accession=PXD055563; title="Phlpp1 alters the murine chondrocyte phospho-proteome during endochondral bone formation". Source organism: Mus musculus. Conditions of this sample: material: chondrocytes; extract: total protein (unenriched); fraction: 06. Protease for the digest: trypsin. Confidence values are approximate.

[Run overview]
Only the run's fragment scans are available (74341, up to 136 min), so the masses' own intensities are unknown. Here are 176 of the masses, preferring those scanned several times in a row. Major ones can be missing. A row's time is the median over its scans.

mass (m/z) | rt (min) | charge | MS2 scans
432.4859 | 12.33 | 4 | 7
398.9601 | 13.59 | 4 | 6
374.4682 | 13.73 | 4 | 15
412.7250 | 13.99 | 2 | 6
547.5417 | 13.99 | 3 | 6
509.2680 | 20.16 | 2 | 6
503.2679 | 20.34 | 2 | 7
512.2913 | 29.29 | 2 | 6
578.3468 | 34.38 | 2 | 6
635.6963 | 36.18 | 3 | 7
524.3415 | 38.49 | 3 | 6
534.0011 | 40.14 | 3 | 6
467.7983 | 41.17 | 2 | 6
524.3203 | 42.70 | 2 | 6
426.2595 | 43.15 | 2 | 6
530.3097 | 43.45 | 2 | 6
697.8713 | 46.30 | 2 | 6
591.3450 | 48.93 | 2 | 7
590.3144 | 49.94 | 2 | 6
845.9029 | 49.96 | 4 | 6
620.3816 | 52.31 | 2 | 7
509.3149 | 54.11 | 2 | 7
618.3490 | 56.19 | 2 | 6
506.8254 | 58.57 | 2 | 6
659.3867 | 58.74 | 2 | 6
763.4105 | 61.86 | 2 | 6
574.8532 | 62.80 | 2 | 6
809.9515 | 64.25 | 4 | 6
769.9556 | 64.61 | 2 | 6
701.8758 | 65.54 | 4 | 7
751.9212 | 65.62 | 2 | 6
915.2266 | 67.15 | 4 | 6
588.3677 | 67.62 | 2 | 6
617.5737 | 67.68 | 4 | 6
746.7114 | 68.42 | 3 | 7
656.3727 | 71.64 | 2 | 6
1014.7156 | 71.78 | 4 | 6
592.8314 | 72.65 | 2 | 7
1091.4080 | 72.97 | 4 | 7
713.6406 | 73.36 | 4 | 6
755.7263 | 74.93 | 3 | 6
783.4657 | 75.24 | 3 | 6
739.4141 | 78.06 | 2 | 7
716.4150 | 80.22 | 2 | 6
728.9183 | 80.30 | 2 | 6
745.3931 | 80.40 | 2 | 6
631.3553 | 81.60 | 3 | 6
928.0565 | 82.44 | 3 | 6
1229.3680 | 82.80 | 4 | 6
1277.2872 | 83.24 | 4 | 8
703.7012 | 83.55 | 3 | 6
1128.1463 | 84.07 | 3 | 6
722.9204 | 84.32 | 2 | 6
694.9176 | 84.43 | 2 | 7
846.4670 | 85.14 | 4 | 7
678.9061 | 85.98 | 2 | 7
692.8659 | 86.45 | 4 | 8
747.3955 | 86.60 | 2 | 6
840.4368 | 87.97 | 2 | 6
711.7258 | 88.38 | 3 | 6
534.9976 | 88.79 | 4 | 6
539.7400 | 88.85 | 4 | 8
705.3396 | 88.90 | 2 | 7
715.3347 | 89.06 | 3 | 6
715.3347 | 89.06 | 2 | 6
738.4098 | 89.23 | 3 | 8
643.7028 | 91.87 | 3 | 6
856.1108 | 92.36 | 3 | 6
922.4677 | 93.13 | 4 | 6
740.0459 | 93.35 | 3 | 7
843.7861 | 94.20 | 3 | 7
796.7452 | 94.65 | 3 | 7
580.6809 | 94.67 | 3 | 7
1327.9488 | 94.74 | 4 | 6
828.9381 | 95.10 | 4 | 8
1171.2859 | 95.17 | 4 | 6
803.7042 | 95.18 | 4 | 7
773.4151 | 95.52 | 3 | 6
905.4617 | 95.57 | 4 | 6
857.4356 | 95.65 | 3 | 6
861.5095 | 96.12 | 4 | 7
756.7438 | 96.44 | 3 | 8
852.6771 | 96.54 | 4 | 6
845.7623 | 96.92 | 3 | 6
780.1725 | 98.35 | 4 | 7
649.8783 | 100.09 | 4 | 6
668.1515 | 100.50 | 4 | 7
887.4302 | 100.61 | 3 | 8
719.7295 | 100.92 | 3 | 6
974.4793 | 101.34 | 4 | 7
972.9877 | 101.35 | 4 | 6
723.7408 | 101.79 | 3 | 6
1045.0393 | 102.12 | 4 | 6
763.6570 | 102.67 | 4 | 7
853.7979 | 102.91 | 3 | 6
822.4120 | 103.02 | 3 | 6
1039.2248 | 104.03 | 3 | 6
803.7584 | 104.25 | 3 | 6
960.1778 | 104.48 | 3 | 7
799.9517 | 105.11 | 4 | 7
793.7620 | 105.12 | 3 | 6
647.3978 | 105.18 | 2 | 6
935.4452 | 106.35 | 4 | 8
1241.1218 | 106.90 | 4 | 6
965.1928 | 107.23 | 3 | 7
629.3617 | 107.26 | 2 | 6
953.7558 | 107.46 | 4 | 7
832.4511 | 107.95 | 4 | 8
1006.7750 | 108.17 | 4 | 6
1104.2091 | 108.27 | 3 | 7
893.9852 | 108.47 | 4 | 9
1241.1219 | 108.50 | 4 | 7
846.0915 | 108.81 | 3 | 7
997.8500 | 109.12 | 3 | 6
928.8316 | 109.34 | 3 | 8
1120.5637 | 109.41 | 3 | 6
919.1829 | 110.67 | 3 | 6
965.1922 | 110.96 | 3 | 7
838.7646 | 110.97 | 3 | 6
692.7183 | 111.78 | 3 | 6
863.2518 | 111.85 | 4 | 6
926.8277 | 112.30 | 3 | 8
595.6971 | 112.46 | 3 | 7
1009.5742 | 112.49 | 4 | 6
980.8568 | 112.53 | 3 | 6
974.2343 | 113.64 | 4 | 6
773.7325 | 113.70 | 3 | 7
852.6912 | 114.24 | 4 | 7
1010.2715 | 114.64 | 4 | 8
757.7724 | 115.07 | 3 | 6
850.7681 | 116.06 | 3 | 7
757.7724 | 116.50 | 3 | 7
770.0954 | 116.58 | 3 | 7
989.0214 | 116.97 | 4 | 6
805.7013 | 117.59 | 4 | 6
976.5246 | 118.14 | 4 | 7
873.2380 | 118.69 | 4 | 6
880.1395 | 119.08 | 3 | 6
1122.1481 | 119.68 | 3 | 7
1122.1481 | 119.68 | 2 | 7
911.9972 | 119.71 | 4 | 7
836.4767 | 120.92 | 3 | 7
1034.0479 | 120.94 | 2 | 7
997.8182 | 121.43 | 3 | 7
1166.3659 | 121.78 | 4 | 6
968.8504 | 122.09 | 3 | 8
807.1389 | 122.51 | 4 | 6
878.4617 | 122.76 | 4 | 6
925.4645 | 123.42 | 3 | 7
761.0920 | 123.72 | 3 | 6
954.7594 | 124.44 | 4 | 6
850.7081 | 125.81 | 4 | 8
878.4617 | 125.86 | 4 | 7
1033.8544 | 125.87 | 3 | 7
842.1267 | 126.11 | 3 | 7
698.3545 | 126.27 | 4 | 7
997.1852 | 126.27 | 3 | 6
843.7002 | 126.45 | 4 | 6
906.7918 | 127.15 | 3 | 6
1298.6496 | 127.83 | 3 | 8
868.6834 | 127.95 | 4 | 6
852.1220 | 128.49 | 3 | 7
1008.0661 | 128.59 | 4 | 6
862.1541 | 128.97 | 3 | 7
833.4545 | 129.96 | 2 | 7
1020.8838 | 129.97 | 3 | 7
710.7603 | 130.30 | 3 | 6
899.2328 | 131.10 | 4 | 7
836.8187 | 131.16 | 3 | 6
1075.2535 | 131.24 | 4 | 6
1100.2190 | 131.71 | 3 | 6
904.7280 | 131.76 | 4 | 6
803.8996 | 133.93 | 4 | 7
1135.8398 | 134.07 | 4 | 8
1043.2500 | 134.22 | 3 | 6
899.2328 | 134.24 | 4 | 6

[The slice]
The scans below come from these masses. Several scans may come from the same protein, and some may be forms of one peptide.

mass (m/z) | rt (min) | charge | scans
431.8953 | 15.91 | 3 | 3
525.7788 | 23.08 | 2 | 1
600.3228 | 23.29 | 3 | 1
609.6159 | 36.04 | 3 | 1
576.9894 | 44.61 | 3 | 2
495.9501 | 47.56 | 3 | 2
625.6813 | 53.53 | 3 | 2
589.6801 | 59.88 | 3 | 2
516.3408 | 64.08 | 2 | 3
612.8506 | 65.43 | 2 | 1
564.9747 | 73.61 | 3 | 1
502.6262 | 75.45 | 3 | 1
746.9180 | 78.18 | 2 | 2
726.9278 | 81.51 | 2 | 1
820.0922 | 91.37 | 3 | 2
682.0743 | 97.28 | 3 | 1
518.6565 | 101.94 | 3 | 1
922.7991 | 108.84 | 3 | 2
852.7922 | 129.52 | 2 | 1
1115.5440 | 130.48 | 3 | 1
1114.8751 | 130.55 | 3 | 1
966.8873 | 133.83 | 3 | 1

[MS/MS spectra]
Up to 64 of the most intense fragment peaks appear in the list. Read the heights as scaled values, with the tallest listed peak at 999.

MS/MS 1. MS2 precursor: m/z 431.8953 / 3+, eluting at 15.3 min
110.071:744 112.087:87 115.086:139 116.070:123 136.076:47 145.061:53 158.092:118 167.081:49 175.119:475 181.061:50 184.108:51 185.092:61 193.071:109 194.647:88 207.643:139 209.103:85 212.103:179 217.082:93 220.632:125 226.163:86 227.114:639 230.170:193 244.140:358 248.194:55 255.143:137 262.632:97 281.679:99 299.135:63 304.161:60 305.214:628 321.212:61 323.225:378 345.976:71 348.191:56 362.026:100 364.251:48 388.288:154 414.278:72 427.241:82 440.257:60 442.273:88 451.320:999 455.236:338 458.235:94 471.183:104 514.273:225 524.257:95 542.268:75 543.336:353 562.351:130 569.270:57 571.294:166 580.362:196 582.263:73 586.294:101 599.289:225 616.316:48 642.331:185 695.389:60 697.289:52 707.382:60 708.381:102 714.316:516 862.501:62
Candidate: SRPNSGDEK(tmtpro)
ID confidence: confident, 99%
Protein: Cytokine-like nuclear factor N-PAC (Glyr1, Q922P9)
Peak assignments:
y1: 451.320
y1++: 226.163
y2: 580.362
y3: 695.389
b2: 244.140
b4: 455.236
b5: 542.268
b6: 599.289
b7: 714.316
y2-H2O: 562.351
y2-H2O++: 281.679
b2-NH3: 227.114
b5-H2O: 524.257
b5-H2O++: 262.632
b6-NH3: 582.263
b7-NH3: 697.289
a4: 427.241
a5: 514.273
a6: 571.294
internal PNS: 299.135
internal PNSGD: 471.183
immonium R-NH3: 112.087
whole tag: 305.214

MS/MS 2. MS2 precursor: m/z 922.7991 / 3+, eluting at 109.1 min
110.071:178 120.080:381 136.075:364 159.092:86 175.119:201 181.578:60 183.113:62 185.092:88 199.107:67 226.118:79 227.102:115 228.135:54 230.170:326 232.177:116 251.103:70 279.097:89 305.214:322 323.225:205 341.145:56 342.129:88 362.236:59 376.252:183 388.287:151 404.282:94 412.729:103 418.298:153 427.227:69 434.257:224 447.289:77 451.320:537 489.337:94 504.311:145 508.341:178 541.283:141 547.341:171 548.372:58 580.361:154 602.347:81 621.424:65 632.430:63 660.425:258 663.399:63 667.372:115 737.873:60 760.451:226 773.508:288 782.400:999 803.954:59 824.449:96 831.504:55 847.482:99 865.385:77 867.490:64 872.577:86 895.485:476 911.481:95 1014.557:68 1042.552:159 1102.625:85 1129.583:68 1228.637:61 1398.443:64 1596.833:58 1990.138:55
Candidate: (tmtpro)-AAGYDLFSAYDYTISPM(ox)EK(tmtpro)
ID confidence: confident, 99%
Protein: Deoxyuridine 5'-triphosphate nucleotidohydrolase (Dut, Q9CQ43)
Peak assignments:
y1: 451.320
y2: 580.361
y4: 824.449
y4++: 412.729
y5: 911.481
b1: 376.252
b2: 447.289
b3: 504.311
b4: 667.372
b5: 782.400
b6: 895.485
b7: 1042.552
b8: 1129.583
y3-CH4SO: 663.399
y4-CH4SO: 760.451
y5-CH4SO: 847.482
a6: 867.490
a7: 1014.557
internal SP: 185.092
internal YD-CO: 251.103
internal YD: 279.097
immonium F: 120.080
immonium Y: 136.075
whole tag: 305.214

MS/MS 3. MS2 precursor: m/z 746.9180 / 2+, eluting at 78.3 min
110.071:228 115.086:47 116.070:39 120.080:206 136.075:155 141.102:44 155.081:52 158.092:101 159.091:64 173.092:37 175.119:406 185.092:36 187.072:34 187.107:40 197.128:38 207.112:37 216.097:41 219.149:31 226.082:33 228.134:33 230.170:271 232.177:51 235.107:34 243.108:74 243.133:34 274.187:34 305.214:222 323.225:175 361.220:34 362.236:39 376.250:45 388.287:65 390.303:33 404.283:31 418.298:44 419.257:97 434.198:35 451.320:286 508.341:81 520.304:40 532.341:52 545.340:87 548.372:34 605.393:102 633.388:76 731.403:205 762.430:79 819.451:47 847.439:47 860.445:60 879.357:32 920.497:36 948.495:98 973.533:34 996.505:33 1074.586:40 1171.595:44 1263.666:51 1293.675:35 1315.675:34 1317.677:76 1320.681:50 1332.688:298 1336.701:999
Candidate: (tmtpro)-NTLEGELASVR
ID confidence: confident, 99%
Protein: Kinesin-like protein KIFC1 (Kifc1, Q9QWT9)
Peak assignments:
y1: 175.119
y2: 274.187
y3: 361.220
y5: 545.340
y7: 731.403
y8: 860.445
y9: 973.533
y10: 1074.586
b1: 419.257
b2: 520.304
b3: 633.388
b4: 762.430
b5: 819.451
b6: 948.495
y1-NH3: 158.092
a3: 605.393
a6: 920.497
whole tag: 305.214

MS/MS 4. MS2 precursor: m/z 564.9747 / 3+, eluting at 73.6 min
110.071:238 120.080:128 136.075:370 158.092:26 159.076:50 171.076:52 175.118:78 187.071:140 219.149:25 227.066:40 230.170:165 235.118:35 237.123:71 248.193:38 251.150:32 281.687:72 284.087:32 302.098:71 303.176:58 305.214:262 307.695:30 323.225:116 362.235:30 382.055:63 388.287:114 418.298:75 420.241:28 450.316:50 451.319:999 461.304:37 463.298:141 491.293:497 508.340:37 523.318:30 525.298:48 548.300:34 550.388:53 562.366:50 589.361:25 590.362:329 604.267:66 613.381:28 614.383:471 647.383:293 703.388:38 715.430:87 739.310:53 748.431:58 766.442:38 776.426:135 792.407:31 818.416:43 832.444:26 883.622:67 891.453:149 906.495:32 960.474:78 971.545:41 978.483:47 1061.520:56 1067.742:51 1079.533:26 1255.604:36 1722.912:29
Candidate: (tmtpro)-WVGEDSTYK(tmtpro)
ID confidence: confident, 99%
Protein: Large ribosomal subunit protein eL15 (Rpl15, Q9CZM2)
Peak assignments:
y1: 451.319
y2: 614.383
y2++: 307.695
y3: 715.430
b1: 491.293
b2: 590.362
b3: 647.383
b4: 776.426
b5: 891.453
b6: 978.483
b7: 1079.533
b6-H2O: 960.474
b7-H2O: 1061.520
a1: 463.298
a2: 562.366
a4: 748.431
internal GE-CO: 159.076
internal GE: 187.071
internal GED-H2O: 284.087
internal GED: 302.098
immonium Y: 136.075
whole tag: 305.214

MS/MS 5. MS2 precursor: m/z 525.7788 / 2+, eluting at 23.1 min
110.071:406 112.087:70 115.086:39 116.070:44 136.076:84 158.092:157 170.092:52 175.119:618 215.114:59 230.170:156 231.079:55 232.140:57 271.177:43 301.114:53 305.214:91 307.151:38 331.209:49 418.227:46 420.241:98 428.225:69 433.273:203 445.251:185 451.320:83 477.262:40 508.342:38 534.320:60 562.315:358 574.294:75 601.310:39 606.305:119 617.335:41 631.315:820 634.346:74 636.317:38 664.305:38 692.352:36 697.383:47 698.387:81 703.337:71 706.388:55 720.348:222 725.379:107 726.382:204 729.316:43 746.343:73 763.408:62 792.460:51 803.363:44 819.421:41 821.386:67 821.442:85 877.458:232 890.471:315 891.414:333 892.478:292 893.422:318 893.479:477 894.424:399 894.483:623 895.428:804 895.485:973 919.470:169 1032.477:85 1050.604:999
Candidate: (tmtpro)-DGENVGR
ID confidence: confident, 99%
Protein: Zinc finger FYVE domain-containing protein (Zfyve9, A2A8R0)
Peak assignments:
y1: 175.119
y2: 232.140
y3: 331.209
y4: 445.251
y5: 574.294
y6: 631.315
b1: 420.241
b2: 477.262
b3: 606.305
b4: 720.348
b5: 819.421
y1-NH3: 158.092
y2-NH3: 215.114
y4-NH3: 428.225
a4: 692.352
internal GEN: 301.114
immonium R-NH3: 112.087
whole tag: 305.214

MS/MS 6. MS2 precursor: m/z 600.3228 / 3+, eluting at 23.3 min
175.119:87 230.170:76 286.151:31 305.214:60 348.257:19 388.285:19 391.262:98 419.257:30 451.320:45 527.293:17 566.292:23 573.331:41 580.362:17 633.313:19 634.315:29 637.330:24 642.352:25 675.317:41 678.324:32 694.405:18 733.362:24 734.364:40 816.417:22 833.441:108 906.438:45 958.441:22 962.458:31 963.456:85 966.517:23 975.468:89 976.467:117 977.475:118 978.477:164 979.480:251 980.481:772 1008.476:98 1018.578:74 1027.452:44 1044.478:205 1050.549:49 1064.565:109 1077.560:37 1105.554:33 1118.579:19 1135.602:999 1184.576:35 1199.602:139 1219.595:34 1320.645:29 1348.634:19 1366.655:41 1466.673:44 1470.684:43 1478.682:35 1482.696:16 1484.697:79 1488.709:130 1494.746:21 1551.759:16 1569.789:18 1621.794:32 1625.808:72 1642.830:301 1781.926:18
Candidate: (tmtpro)-RQEDSGQNEK(tmtpro)
ID confidence: probable, 90%
Protein: Coilin (Coil, Q5SU73)
Peak assignments:
y1: 451.320
y2: 580.362
y3: 694.405
y6: 966.517
b4: 833.441
b7: 1105.554
b8: 1219.595
b9: 1348.634
y9-H2O: 1320.645
b4-NH3: 816.417
a7: 1077.560
whole tag: 305.214

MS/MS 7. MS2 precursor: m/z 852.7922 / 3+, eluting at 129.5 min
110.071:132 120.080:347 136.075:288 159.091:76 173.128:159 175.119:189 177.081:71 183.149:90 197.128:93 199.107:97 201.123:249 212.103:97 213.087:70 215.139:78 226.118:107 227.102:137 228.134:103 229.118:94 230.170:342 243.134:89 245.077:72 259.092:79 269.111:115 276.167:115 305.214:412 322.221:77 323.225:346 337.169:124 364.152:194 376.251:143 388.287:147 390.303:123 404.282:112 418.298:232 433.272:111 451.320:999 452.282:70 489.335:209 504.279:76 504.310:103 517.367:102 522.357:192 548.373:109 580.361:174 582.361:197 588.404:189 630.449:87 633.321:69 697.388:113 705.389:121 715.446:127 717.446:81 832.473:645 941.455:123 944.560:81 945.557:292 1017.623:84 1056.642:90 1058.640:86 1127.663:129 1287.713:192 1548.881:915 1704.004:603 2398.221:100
Candidate: (tmtpro)-ALVEDIISLEEVDEDMK(tmtpro)
ID confidence: confident, 99%
Protein: Ribosome-recycling factor, mitochondrial (Mrrf, Q9D6S7)
Peak assignments:
y1: 451.320
y2: 582.361
y3: 697.388
y5: 941.455
b1: 376.251
b2: 489.335
b3: 588.404
b4: 717.446
b5: 832.473
b6: 945.557
b7: 1058.640
b8-H2O: 1127.663
whole tag: 305.214

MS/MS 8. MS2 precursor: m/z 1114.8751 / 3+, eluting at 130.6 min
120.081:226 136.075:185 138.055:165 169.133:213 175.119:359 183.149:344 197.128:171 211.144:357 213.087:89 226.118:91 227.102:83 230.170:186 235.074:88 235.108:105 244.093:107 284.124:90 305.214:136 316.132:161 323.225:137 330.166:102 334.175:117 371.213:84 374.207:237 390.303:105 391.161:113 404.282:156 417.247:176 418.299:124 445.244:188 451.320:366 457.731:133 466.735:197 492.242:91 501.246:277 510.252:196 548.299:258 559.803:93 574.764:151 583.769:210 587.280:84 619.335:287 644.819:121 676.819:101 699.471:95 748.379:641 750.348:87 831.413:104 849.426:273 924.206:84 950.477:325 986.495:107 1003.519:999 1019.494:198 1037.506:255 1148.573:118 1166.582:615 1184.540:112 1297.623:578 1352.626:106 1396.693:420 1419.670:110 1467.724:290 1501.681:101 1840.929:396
Candidate: (tmtpro)-NEAETTSM(ox)VSMPLYAVMYPVFNELER at M+1
ID confidence: probable, 95%
Protein: Programmed cell death protein 10 (Pdcd10, Q8VE70)
Peak assignments:
y1: 175.119
y3: 417.247
y8: 1003.519
y9: 1166.582
y10: 1297.623
y11: 1396.693
y12: 1467.724
y15: 1840.929
y16++: 986.495
b2: 548.299
b3: 619.335
b4: 748.379
b5: 849.426
b6: 950.477
b7: 1037.506
b8: 1184.540
b11: 1501.681
y9-H2O: 1148.573
b5-H2O: 831.413
b7-H2O: 1019.494
b10-H2O: 1352.626
internal PV-CO: 169.133
internal PL-CO: 183.149
internal PV: 197.128
internal PL: 211.144
internal SM(ox): 235.074
internal YA: 235.108
internal NE: 244.093
internal SMP: 316.132
internal YAV: 334.175
internal PLY: 374.207
internal FNE: 391.161
internal PLYA: 445.244
internal PVFNE: 587.280
immonium F: 120.081
immonium Y: 136.075
whole tag: 305.214

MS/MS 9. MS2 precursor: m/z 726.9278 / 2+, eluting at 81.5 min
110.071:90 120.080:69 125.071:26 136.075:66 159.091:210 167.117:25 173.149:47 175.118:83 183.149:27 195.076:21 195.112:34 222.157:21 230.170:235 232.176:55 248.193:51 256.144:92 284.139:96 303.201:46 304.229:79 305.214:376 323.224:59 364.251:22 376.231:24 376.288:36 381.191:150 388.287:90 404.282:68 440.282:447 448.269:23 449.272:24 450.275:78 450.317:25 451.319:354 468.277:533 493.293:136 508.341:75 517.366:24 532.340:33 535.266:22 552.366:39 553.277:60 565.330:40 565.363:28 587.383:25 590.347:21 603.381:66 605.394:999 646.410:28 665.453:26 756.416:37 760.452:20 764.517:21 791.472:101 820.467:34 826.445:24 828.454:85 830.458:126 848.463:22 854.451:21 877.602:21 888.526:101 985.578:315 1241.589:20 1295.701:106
Candidate: (tmtpro)-YPPWPGK(tmtpro)
ID confidence: confident, 99%
Protein: Cytokine-like nuclear factor N-PAC (Glyr1, Q922P9)
Peak assignments:
y1: 451.319
y2: 508.341
y3: 605.394
y4: 791.472
y5: 888.526
y6: 985.578
y6++: 493.293
b1: 468.277
b2: 565.330
b4: 848.463
y3-H2O: 587.383
b4-H2O: 830.458
a1: 440.282
a4: 820.467
internal PP-CO: 167.117
internal PP: 195.112
internal PW-CO: 256.144
internal PW: 284.139
internal PPW: 381.191
internal PPWPG: 535.266
immonium Y: 136.075
immonium W: 159.091
whole tag: 305.214

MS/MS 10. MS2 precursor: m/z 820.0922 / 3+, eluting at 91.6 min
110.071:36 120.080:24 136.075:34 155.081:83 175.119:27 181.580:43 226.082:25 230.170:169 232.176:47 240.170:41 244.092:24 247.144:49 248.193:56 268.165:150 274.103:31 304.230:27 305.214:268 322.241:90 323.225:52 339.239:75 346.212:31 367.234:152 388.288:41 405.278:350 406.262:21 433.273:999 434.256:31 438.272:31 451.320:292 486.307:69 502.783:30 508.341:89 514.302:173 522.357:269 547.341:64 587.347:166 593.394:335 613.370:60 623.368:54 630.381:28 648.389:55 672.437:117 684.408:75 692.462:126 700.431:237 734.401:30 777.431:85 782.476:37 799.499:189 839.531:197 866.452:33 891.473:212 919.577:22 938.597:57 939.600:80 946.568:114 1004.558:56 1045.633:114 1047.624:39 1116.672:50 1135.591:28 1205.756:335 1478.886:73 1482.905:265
Candidate: (tmtpro)-EITENLMATGDLDQDGK(tmtpro)
ID confidence: probable, 90%
Protein: Plastin-2 (Lcp1, Q61233)
Peak assignments:
y1: 451.320
y2: 508.341
y3: 623.368
y5: 866.452
b1: 434.256
b2: 547.341
b3: 648.389
b4: 777.431
b5: 891.473
b6: 1004.558
b7: 1135.591
y4-NH3: 734.401
b3-H2O: 630.381
a1: 406.262
whole tag: 305.214

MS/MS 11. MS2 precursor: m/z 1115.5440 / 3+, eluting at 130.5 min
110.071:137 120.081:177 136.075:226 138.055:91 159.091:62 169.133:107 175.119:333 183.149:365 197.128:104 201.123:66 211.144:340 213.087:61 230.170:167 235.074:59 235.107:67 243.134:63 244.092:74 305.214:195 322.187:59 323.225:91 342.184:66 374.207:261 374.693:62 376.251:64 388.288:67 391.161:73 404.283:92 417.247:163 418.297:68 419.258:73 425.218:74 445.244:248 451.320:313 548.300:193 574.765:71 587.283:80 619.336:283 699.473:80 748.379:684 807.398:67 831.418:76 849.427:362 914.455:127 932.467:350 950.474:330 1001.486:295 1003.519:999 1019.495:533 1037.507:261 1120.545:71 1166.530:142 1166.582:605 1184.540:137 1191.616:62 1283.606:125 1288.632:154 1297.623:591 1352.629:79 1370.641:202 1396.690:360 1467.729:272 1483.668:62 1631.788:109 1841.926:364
Candidate: (tmtpro)-NEAETTSM(ox)VSMPLYAVMYPVFNELER at M+3
ID confidence: confident, 99%
Protein: Programmed cell death protein 10 (Pdcd10, Q8VE70)
Peak assignments:
y1: 175.119
y3: 417.247
y6: 807.398
y8: 1003.519
y9: 1166.582
y10: 1297.623
y11: 1396.690
y12: 1467.729
b1: 419.258
b2: 548.300
b3: 619.336
b4: 748.379
b5: 849.427
b6: 950.474
b7: 1037.507
b8: 1184.540
b9: 1283.606
b10: 1370.641
b5-H2O: 831.418
b6-H2O: 932.467
b7-H2O: 1019.495
b8-CH4SO: 1120.545
b8-H2O: 1166.530
b10-H2O: 1352.629
b11-H2O: 1483.668
internal PV-CO: 169.133
internal PL-CO: 183.149
internal PV: 197.128
internal PL: 211.144
internal SM(ox): 235.074
internal YA: 235.107
internal EL: 243.134
internal NE: 244.092
internal MPL: 342.184
internal PLY: 374.207
internal FNE: 391.161
internal PLYA: 445.244
internal PVFNE: 587.283
immonium F: 120.081
immonium Y: 136.075
whole tag: 305.214

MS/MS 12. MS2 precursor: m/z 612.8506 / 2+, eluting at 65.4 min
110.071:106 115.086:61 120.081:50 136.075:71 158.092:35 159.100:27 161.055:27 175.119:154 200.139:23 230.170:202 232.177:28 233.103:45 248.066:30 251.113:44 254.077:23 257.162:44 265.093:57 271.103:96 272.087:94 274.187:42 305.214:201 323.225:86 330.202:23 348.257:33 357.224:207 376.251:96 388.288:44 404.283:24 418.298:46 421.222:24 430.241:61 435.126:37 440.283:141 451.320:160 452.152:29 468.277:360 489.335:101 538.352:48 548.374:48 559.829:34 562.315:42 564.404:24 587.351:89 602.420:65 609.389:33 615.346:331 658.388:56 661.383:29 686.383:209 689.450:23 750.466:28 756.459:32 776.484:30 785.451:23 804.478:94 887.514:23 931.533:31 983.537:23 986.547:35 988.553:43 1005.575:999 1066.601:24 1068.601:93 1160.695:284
Candidate: (tmtpro)-ALLSDM(ox)VR
ID confidence: probable, 90%
Protein: Transcription elongation regulator 1 (Tcerg1, Q8CGF7)
Peak assignments:
y1: 175.119
y2: 274.187
y3: 421.222
b1: 376.251
b2: 489.335
b3: 602.420
b4: 689.450
b5: 804.478
y1-NH3: 158.092
y2-NH3: 257.162
y3-CH4SO: 357.224
y7-CH4SO: 785.451
b6-CH4SO: 887.514
a1: 348.257
a5: 776.484
whole tag: 305.214

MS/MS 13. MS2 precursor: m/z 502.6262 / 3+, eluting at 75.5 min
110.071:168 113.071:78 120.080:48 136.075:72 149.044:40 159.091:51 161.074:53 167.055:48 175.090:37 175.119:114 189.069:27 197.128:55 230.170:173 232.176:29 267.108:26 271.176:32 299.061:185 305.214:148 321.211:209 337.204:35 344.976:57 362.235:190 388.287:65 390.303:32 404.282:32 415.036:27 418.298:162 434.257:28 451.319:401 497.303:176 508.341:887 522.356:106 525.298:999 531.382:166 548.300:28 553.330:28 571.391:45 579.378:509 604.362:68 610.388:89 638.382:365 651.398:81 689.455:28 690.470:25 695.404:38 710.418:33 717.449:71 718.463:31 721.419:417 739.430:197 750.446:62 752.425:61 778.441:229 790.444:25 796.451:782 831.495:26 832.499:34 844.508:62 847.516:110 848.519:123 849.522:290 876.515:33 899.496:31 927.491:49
Candidate: (tmtpro)-GYLTGMAGK(tmtpro)
ID confidence: confident, 99%
Protein: Arylsulfatase A (Arsa, P50428)
Peak assignments:
y1: 451.319
y2: 508.341
y3: 579.378
y4: 710.418
b1: 362.235
b2: 525.298
b3: 638.382
b4: 739.430
b5: 796.451
b6: 927.491
b4-H2O: 721.419
b5-H2O: 778.441
a2: 497.303
a3: 610.388
a6: 899.496
internal GM-CO: 161.074
internal GM: 189.069
immonium Y: 136.075
whole tag: 305.214

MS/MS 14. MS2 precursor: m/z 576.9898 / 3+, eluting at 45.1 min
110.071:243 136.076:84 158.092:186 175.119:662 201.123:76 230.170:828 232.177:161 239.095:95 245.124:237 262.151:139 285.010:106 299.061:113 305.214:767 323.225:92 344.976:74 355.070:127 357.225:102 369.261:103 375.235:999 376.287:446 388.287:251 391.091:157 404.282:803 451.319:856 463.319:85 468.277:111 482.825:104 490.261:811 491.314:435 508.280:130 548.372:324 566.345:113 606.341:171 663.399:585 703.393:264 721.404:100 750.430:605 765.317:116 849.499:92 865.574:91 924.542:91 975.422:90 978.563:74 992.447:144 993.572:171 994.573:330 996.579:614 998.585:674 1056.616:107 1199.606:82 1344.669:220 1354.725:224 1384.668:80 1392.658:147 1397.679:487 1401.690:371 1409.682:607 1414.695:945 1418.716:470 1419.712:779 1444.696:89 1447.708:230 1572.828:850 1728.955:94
Candidate: (tmtpro)-K(tmtpro)QVC(cam)DDISR
ID confidence: confident, 99%
Protein: Steroid receptor RNA activator 1 (Sra1, Q80VJ2)
Peak assignments:
y1: 175.119
y2: 262.151
y3: 375.235
y4: 490.261
y6: 765.317
y8: 992.447
b1++: 369.261
b2: 865.574
b3++: 482.825
b6: 1354.725
y1-NH3: 158.092
y2-NH3: 245.124
y3-H2O: 357.225
y8-NH3: 975.422
prec: 1728.955
internal C(cam)DD: 391.091
whole tag: 305.214

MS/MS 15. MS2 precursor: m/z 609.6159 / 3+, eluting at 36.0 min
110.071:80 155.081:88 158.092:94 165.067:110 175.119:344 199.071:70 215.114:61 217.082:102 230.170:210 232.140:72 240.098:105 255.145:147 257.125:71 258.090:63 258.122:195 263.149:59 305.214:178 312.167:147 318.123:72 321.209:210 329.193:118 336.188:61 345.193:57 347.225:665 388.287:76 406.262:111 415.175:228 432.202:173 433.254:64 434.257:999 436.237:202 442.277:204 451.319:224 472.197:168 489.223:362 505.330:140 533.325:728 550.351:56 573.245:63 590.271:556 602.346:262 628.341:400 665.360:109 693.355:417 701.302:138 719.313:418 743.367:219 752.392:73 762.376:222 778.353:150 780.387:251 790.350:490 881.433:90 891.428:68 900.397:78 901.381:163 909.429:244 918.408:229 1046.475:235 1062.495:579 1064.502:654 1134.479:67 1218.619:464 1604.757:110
Candidate: (tmtpro)-EVC(cam)SEQAETGPC(cam)R
ID confidence: confident, 99%
Protein: Amyloid-beta precursor protein (App, P12023)
Peak assignments:
y1: 175.119
y3: 432.202
y4: 489.223
y5: 590.271
y6: 719.313
y7: 790.350
y8: 918.408
y10: 1134.479
b1: 434.257
b2: 533.325
b3: 693.355
b4: 780.387
b5: 909.429
y1-NH3: 158.092
y2-NH3: 318.123
y3-NH3: 415.175
y4-NH3: 472.197
y5-NH3: 573.245
y6-H2O: 701.302
y8-H2O: 900.397
y8-NH3: 901.381
b4-H2O: 762.376
a1: 406.262
a2: 505.330
a3: 665.360
a4: 752.392
a5: 881.433
internal GP: 155.081
internal SE-H2O: 199.071
internal SE: 217.082
internal PC(cam): 258.090
whole tag: 305.214
Looks chimeric with: (tmtpro)-GDDGEIGPR [z=2] - y3 329.193, y4 442.277, y6 628.341, y7 743.367, b5 778.353

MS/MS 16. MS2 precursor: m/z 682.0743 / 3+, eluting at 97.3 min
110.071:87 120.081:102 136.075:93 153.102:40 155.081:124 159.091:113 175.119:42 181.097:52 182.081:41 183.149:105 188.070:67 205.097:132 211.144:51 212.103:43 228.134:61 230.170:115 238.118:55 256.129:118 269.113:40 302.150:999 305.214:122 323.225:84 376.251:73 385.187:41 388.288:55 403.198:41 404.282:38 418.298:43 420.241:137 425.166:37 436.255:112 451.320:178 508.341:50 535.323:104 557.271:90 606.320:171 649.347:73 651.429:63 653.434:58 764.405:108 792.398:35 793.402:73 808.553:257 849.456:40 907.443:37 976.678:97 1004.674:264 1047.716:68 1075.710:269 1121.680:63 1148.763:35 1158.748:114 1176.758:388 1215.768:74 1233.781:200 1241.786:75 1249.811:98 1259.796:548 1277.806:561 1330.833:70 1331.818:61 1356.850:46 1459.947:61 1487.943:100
Candidate: (tmtpro)-AK(tmtpro)PVATTPIPGTPW
ID confidence: confident, 99%
Protein: Transcription elongation regulator 1 (Tcerg1, Q8CGF7)
Peak assignments:
y1: 205.097
y2: 302.150
y3: 403.198
y5: 557.271
b1: 376.251
b2: 808.553
b4: 1004.674
b5: 1075.710
b6: 1176.758
b7: 1277.806
b9: 1487.943
y3-H2O: 385.187
b6-H2O: 1158.748
b7-H2O: 1259.796
b8-H2O: 1356.850
a4: 976.678
a5: 1047.716
a6: 1148.763
a7: 1249.811
a9: 1459.947
internal PG: 155.081
internal PI-CO: 183.149
internal PI: 211.144
internal PGT-H2O: 238.118
internal PGT: 256.129
immonium W: 159.091
whole tag: 305.214

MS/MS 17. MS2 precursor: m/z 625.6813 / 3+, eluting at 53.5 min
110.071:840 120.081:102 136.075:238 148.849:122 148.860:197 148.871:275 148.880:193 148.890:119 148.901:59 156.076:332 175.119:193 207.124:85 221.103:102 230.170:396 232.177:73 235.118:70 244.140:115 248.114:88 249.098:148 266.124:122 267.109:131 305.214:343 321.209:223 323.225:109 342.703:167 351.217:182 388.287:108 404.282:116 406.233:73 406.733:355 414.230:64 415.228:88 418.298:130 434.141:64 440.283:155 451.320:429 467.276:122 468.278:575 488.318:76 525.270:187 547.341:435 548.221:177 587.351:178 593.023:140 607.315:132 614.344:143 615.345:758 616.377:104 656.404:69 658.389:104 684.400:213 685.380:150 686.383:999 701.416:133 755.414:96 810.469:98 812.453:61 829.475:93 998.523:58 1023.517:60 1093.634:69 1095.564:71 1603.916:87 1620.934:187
Candidate: (tmtpro)-LEHQYAQSYK(tmtpro)
ID confidence: confident, 99%
Protein: Nuclear distribution protein nudE-like 1 (Ndel1, Q9ERR1)
Peak assignments:
y1: 451.320
y3: 701.416
y4: 829.475
b1: 418.298
b2: 547.341
b3: 684.400
b3++: 342.703
b4: 812.453
b4++: 406.733
y4-H2O++: 406.233
a3: 656.404
immonium H: 110.071
immonium Y: 136.075
whole tag: 305.214

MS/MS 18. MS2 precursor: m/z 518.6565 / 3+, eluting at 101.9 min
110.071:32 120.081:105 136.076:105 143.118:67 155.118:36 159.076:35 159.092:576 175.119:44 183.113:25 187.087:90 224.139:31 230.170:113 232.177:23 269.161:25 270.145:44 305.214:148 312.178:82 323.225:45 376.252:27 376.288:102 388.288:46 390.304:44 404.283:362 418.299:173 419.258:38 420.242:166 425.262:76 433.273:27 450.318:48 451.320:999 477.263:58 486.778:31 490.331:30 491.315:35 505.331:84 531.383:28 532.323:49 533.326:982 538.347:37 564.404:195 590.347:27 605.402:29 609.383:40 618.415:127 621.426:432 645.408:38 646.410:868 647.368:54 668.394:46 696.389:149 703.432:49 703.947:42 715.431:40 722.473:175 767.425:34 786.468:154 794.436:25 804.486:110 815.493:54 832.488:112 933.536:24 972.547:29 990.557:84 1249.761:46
Candidate: (tmtpro)-VELWTGIK(tmtpro)
ID confidence: confident, 99%
Protein: Selenoprotein H (Selenoh, Q3UQA7)
Peak assignments:
y1: 451.320
y2: 564.404
y3: 621.426
y4: 722.473
b1: 404.283
b2: 533.326
b3: 646.410
b4: 832.488
b5: 933.536
b6: 990.557
b6-H2O: 972.547
a1: 376.288
a2: 505.331
a3: 618.415
internal TG: 159.076
immonium W: 159.092
whole tag: 305.214

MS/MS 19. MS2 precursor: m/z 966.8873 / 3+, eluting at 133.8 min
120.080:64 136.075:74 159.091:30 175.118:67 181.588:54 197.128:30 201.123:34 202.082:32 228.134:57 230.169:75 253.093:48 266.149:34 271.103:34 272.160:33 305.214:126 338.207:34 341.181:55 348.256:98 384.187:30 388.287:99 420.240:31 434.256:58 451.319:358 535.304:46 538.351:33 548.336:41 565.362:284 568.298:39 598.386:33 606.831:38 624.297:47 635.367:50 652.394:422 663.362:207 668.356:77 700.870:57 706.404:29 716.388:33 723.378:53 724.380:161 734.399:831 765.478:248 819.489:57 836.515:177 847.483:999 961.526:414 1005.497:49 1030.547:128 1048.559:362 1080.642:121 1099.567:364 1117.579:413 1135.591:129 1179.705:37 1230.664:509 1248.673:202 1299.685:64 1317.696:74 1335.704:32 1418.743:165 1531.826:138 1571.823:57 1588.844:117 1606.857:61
Candidate: (tmtpro)-ETQAINSSLSTLGLVIMALSNK(tmtpro)
ID confidence: confident, 99%
Protein: Kinesin-like protein KIFC1 (Kifc1, Q9QWT9)
Peak assignments:
y1: 451.319
y2: 565.362
y3: 652.394
y4: 765.478
y5: 836.515
y7: 1080.642
y8: 1179.705
b1: 434.256
b2: 535.304
b3: 663.362
b4: 734.399
b5: 847.483
b6: 961.526
b7: 1048.559
b8: 1135.591
b9: 1248.673
b10: 1335.704
b13: 1606.857
y2-NH3: 548.336
y5-NH3: 819.489
b4-H2O: 716.388
b7-H2O: 1030.547
b8-H2O: 1117.579
b9-H2O: 1230.664
b10-H2O: 1317.696
b11-H2O: 1418.743
b12-H2O: 1531.826
b13-H2O: 1588.844
a3: 635.367
a4: 706.404
internal SL: 201.123
internal NS: 202.082
internal IN: 228.134
internal TLG: 272.160
whole tag: 305.214

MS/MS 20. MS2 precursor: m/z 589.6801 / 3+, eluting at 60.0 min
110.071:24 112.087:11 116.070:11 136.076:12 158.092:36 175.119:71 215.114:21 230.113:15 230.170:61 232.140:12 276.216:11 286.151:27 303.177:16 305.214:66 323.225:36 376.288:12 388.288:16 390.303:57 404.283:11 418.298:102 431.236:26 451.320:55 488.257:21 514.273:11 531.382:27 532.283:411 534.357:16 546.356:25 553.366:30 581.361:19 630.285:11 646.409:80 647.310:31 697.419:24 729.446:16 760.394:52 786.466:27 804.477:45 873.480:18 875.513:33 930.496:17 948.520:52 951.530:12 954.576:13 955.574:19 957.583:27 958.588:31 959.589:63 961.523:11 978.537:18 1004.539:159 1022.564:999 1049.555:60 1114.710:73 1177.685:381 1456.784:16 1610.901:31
Candidate: (tmtpro)-IQDSLSDK(tmtpro)PR
ID confidence: probable, 90%
Protein: Serum paraoxonase/lactonase 3 (Pon3, Q62087)
Peak assignments:
y1: 175.119
b1: 418.298
b2: 546.356
b6: 948.520
y1-NH3: 158.092
a1: 390.303
immonium R-NH3: 112.087
whole tag: 305.214

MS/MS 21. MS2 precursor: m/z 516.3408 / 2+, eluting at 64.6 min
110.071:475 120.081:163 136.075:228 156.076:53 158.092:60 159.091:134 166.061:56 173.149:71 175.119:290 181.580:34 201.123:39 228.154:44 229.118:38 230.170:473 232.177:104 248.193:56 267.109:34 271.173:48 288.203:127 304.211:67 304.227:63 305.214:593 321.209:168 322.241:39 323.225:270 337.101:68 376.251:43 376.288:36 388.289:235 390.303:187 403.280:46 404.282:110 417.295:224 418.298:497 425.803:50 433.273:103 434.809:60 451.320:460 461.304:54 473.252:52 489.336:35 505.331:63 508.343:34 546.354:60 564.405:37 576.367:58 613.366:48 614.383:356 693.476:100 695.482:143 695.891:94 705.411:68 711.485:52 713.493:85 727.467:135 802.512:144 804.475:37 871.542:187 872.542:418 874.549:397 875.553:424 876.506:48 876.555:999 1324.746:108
Candidate: no confident match

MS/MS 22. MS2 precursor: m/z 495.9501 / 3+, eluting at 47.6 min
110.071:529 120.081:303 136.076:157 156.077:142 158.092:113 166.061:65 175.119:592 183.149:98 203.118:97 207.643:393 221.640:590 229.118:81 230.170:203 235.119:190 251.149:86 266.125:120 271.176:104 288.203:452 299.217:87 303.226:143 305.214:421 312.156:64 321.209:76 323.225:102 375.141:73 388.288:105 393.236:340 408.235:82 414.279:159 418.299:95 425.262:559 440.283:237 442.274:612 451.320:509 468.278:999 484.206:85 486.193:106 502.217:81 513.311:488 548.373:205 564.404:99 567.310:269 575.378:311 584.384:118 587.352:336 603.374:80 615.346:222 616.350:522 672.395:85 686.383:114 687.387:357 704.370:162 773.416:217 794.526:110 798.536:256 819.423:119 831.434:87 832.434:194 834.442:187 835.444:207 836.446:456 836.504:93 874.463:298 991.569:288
Candidate: (tmtpro)-HAVTGEAVELR
ID confidence: confident, 99%
Protein: Prostamide/prostaglandin F synthase (Prxl2b, Q9DB60)
Peak assignments:
y1: 175.119
y2: 288.203
y5: 587.352
y7: 773.416
y8: 874.463
b1: 442.274
b1++: 221.640
b2: 513.311
y1-NH3: 158.092
y2-NH3: 271.176
a1: 414.279
a3: 584.384
immonium H: 110.071
whole tag: 305.214

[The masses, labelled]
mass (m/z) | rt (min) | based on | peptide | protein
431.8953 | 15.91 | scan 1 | SRPNSGDEK(tmtpro) | Glyr1
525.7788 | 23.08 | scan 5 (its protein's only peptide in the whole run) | (tmtpro)-DGENVGR | Zfyve9 (rests on one peptide)
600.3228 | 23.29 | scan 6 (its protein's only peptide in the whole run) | (tmtpro)-RQEDSGQNEK(tmtpro) | Coil (rests on one peptide)
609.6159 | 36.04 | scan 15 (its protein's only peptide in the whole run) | (tmtpro)-EVC(cam)SEQAETGPC(cam)R | App (rests on one peptide)
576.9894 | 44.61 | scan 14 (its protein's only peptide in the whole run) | (tmtpro)-K(tmtpro)QVC(cam)DDISR | Sra1 (rests on one peptide)
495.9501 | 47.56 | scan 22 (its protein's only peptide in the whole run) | (tmtpro)-HAVTGEAVELR | Prxl2b (rests on one peptide)
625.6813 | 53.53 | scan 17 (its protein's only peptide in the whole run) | (tmtpro)-LEHQYAQSYK(tmtpro) | Ndel1 (rests on one peptide)
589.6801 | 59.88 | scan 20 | (tmtpro)-IQDSLSDK(tmtpro)PR | Pon3
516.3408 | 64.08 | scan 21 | unknown | -
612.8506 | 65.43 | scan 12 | (tmtpro)-ALLSDM(ox)VR | Tcerg1
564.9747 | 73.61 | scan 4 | (tmtpro)-WVGEDSTYK(tmtpro) | Rpl15
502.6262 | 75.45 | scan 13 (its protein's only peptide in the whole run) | (tmtpro)-GYLTGMAGK(tmtpro) | Arsa (rests on one peptide)
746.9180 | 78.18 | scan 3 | (tmtpro)-NTLEGELASVR | Kifc1
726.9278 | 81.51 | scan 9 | (tmtpro)-YPPWPGK(tmtpro) | Glyr1
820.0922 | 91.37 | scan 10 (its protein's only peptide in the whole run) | (tmtpro)-EITENLMATGDLDQDGK(tmtpro) | Lcp1 (rests on one peptide)
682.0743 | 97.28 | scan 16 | (tmtpro)-AK(tmtpro)PVATTPIPGTPW | Tcerg1
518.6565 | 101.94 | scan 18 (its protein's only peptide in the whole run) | (tmtpro)-VELWTGIK(tmtpro) | Selenoh (rests on one peptide)
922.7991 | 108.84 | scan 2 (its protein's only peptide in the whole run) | (tmtpro)-AAGYDLFSAYDYTISPM(ox)EK(tmtpro) | Dut (rests on one peptide)
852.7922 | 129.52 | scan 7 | (tmtpro)-ALVEDIISLEEVDEDMK(tmtpro) | Mrrf
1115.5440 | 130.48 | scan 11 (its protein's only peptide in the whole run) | (tmtpro)-NEAETTSM(ox)VSMPLYAVMYPVFNELER at M+3 | Pdcd10 (rests on one peptide)
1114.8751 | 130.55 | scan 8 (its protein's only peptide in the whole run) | (tmtpro)-NEAETTSM(ox)VSMPLYAVMYPVFNELER at M+1 | Pdcd10 (rests on one peptide)
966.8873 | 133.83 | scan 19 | (tmtpro)-ETQAINSSLSTLGLVIMALSNK(tmtpro) | Kifc1

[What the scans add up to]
- Scans 1 and 9: 2 peptides of Cytokine-like nuclear factor N-PAC (Glyr1, Q922P9). These scans cover residues 19-25 and 118-126 of its 546 residues.
- Scans 3 and 19: 2 peptides of Kinesin-like protein KIFC1 (Kifc1, Q9QWT9). These scans cover residues 187-197 and 589-610 of its 674 residues.
- Scans 12 and 16: 2 peptides of Transcription elongation regulator 1 (Tcerg1, Q8CGF7). These scans cover residues 523-536 and 907-914 of its 1100 residues.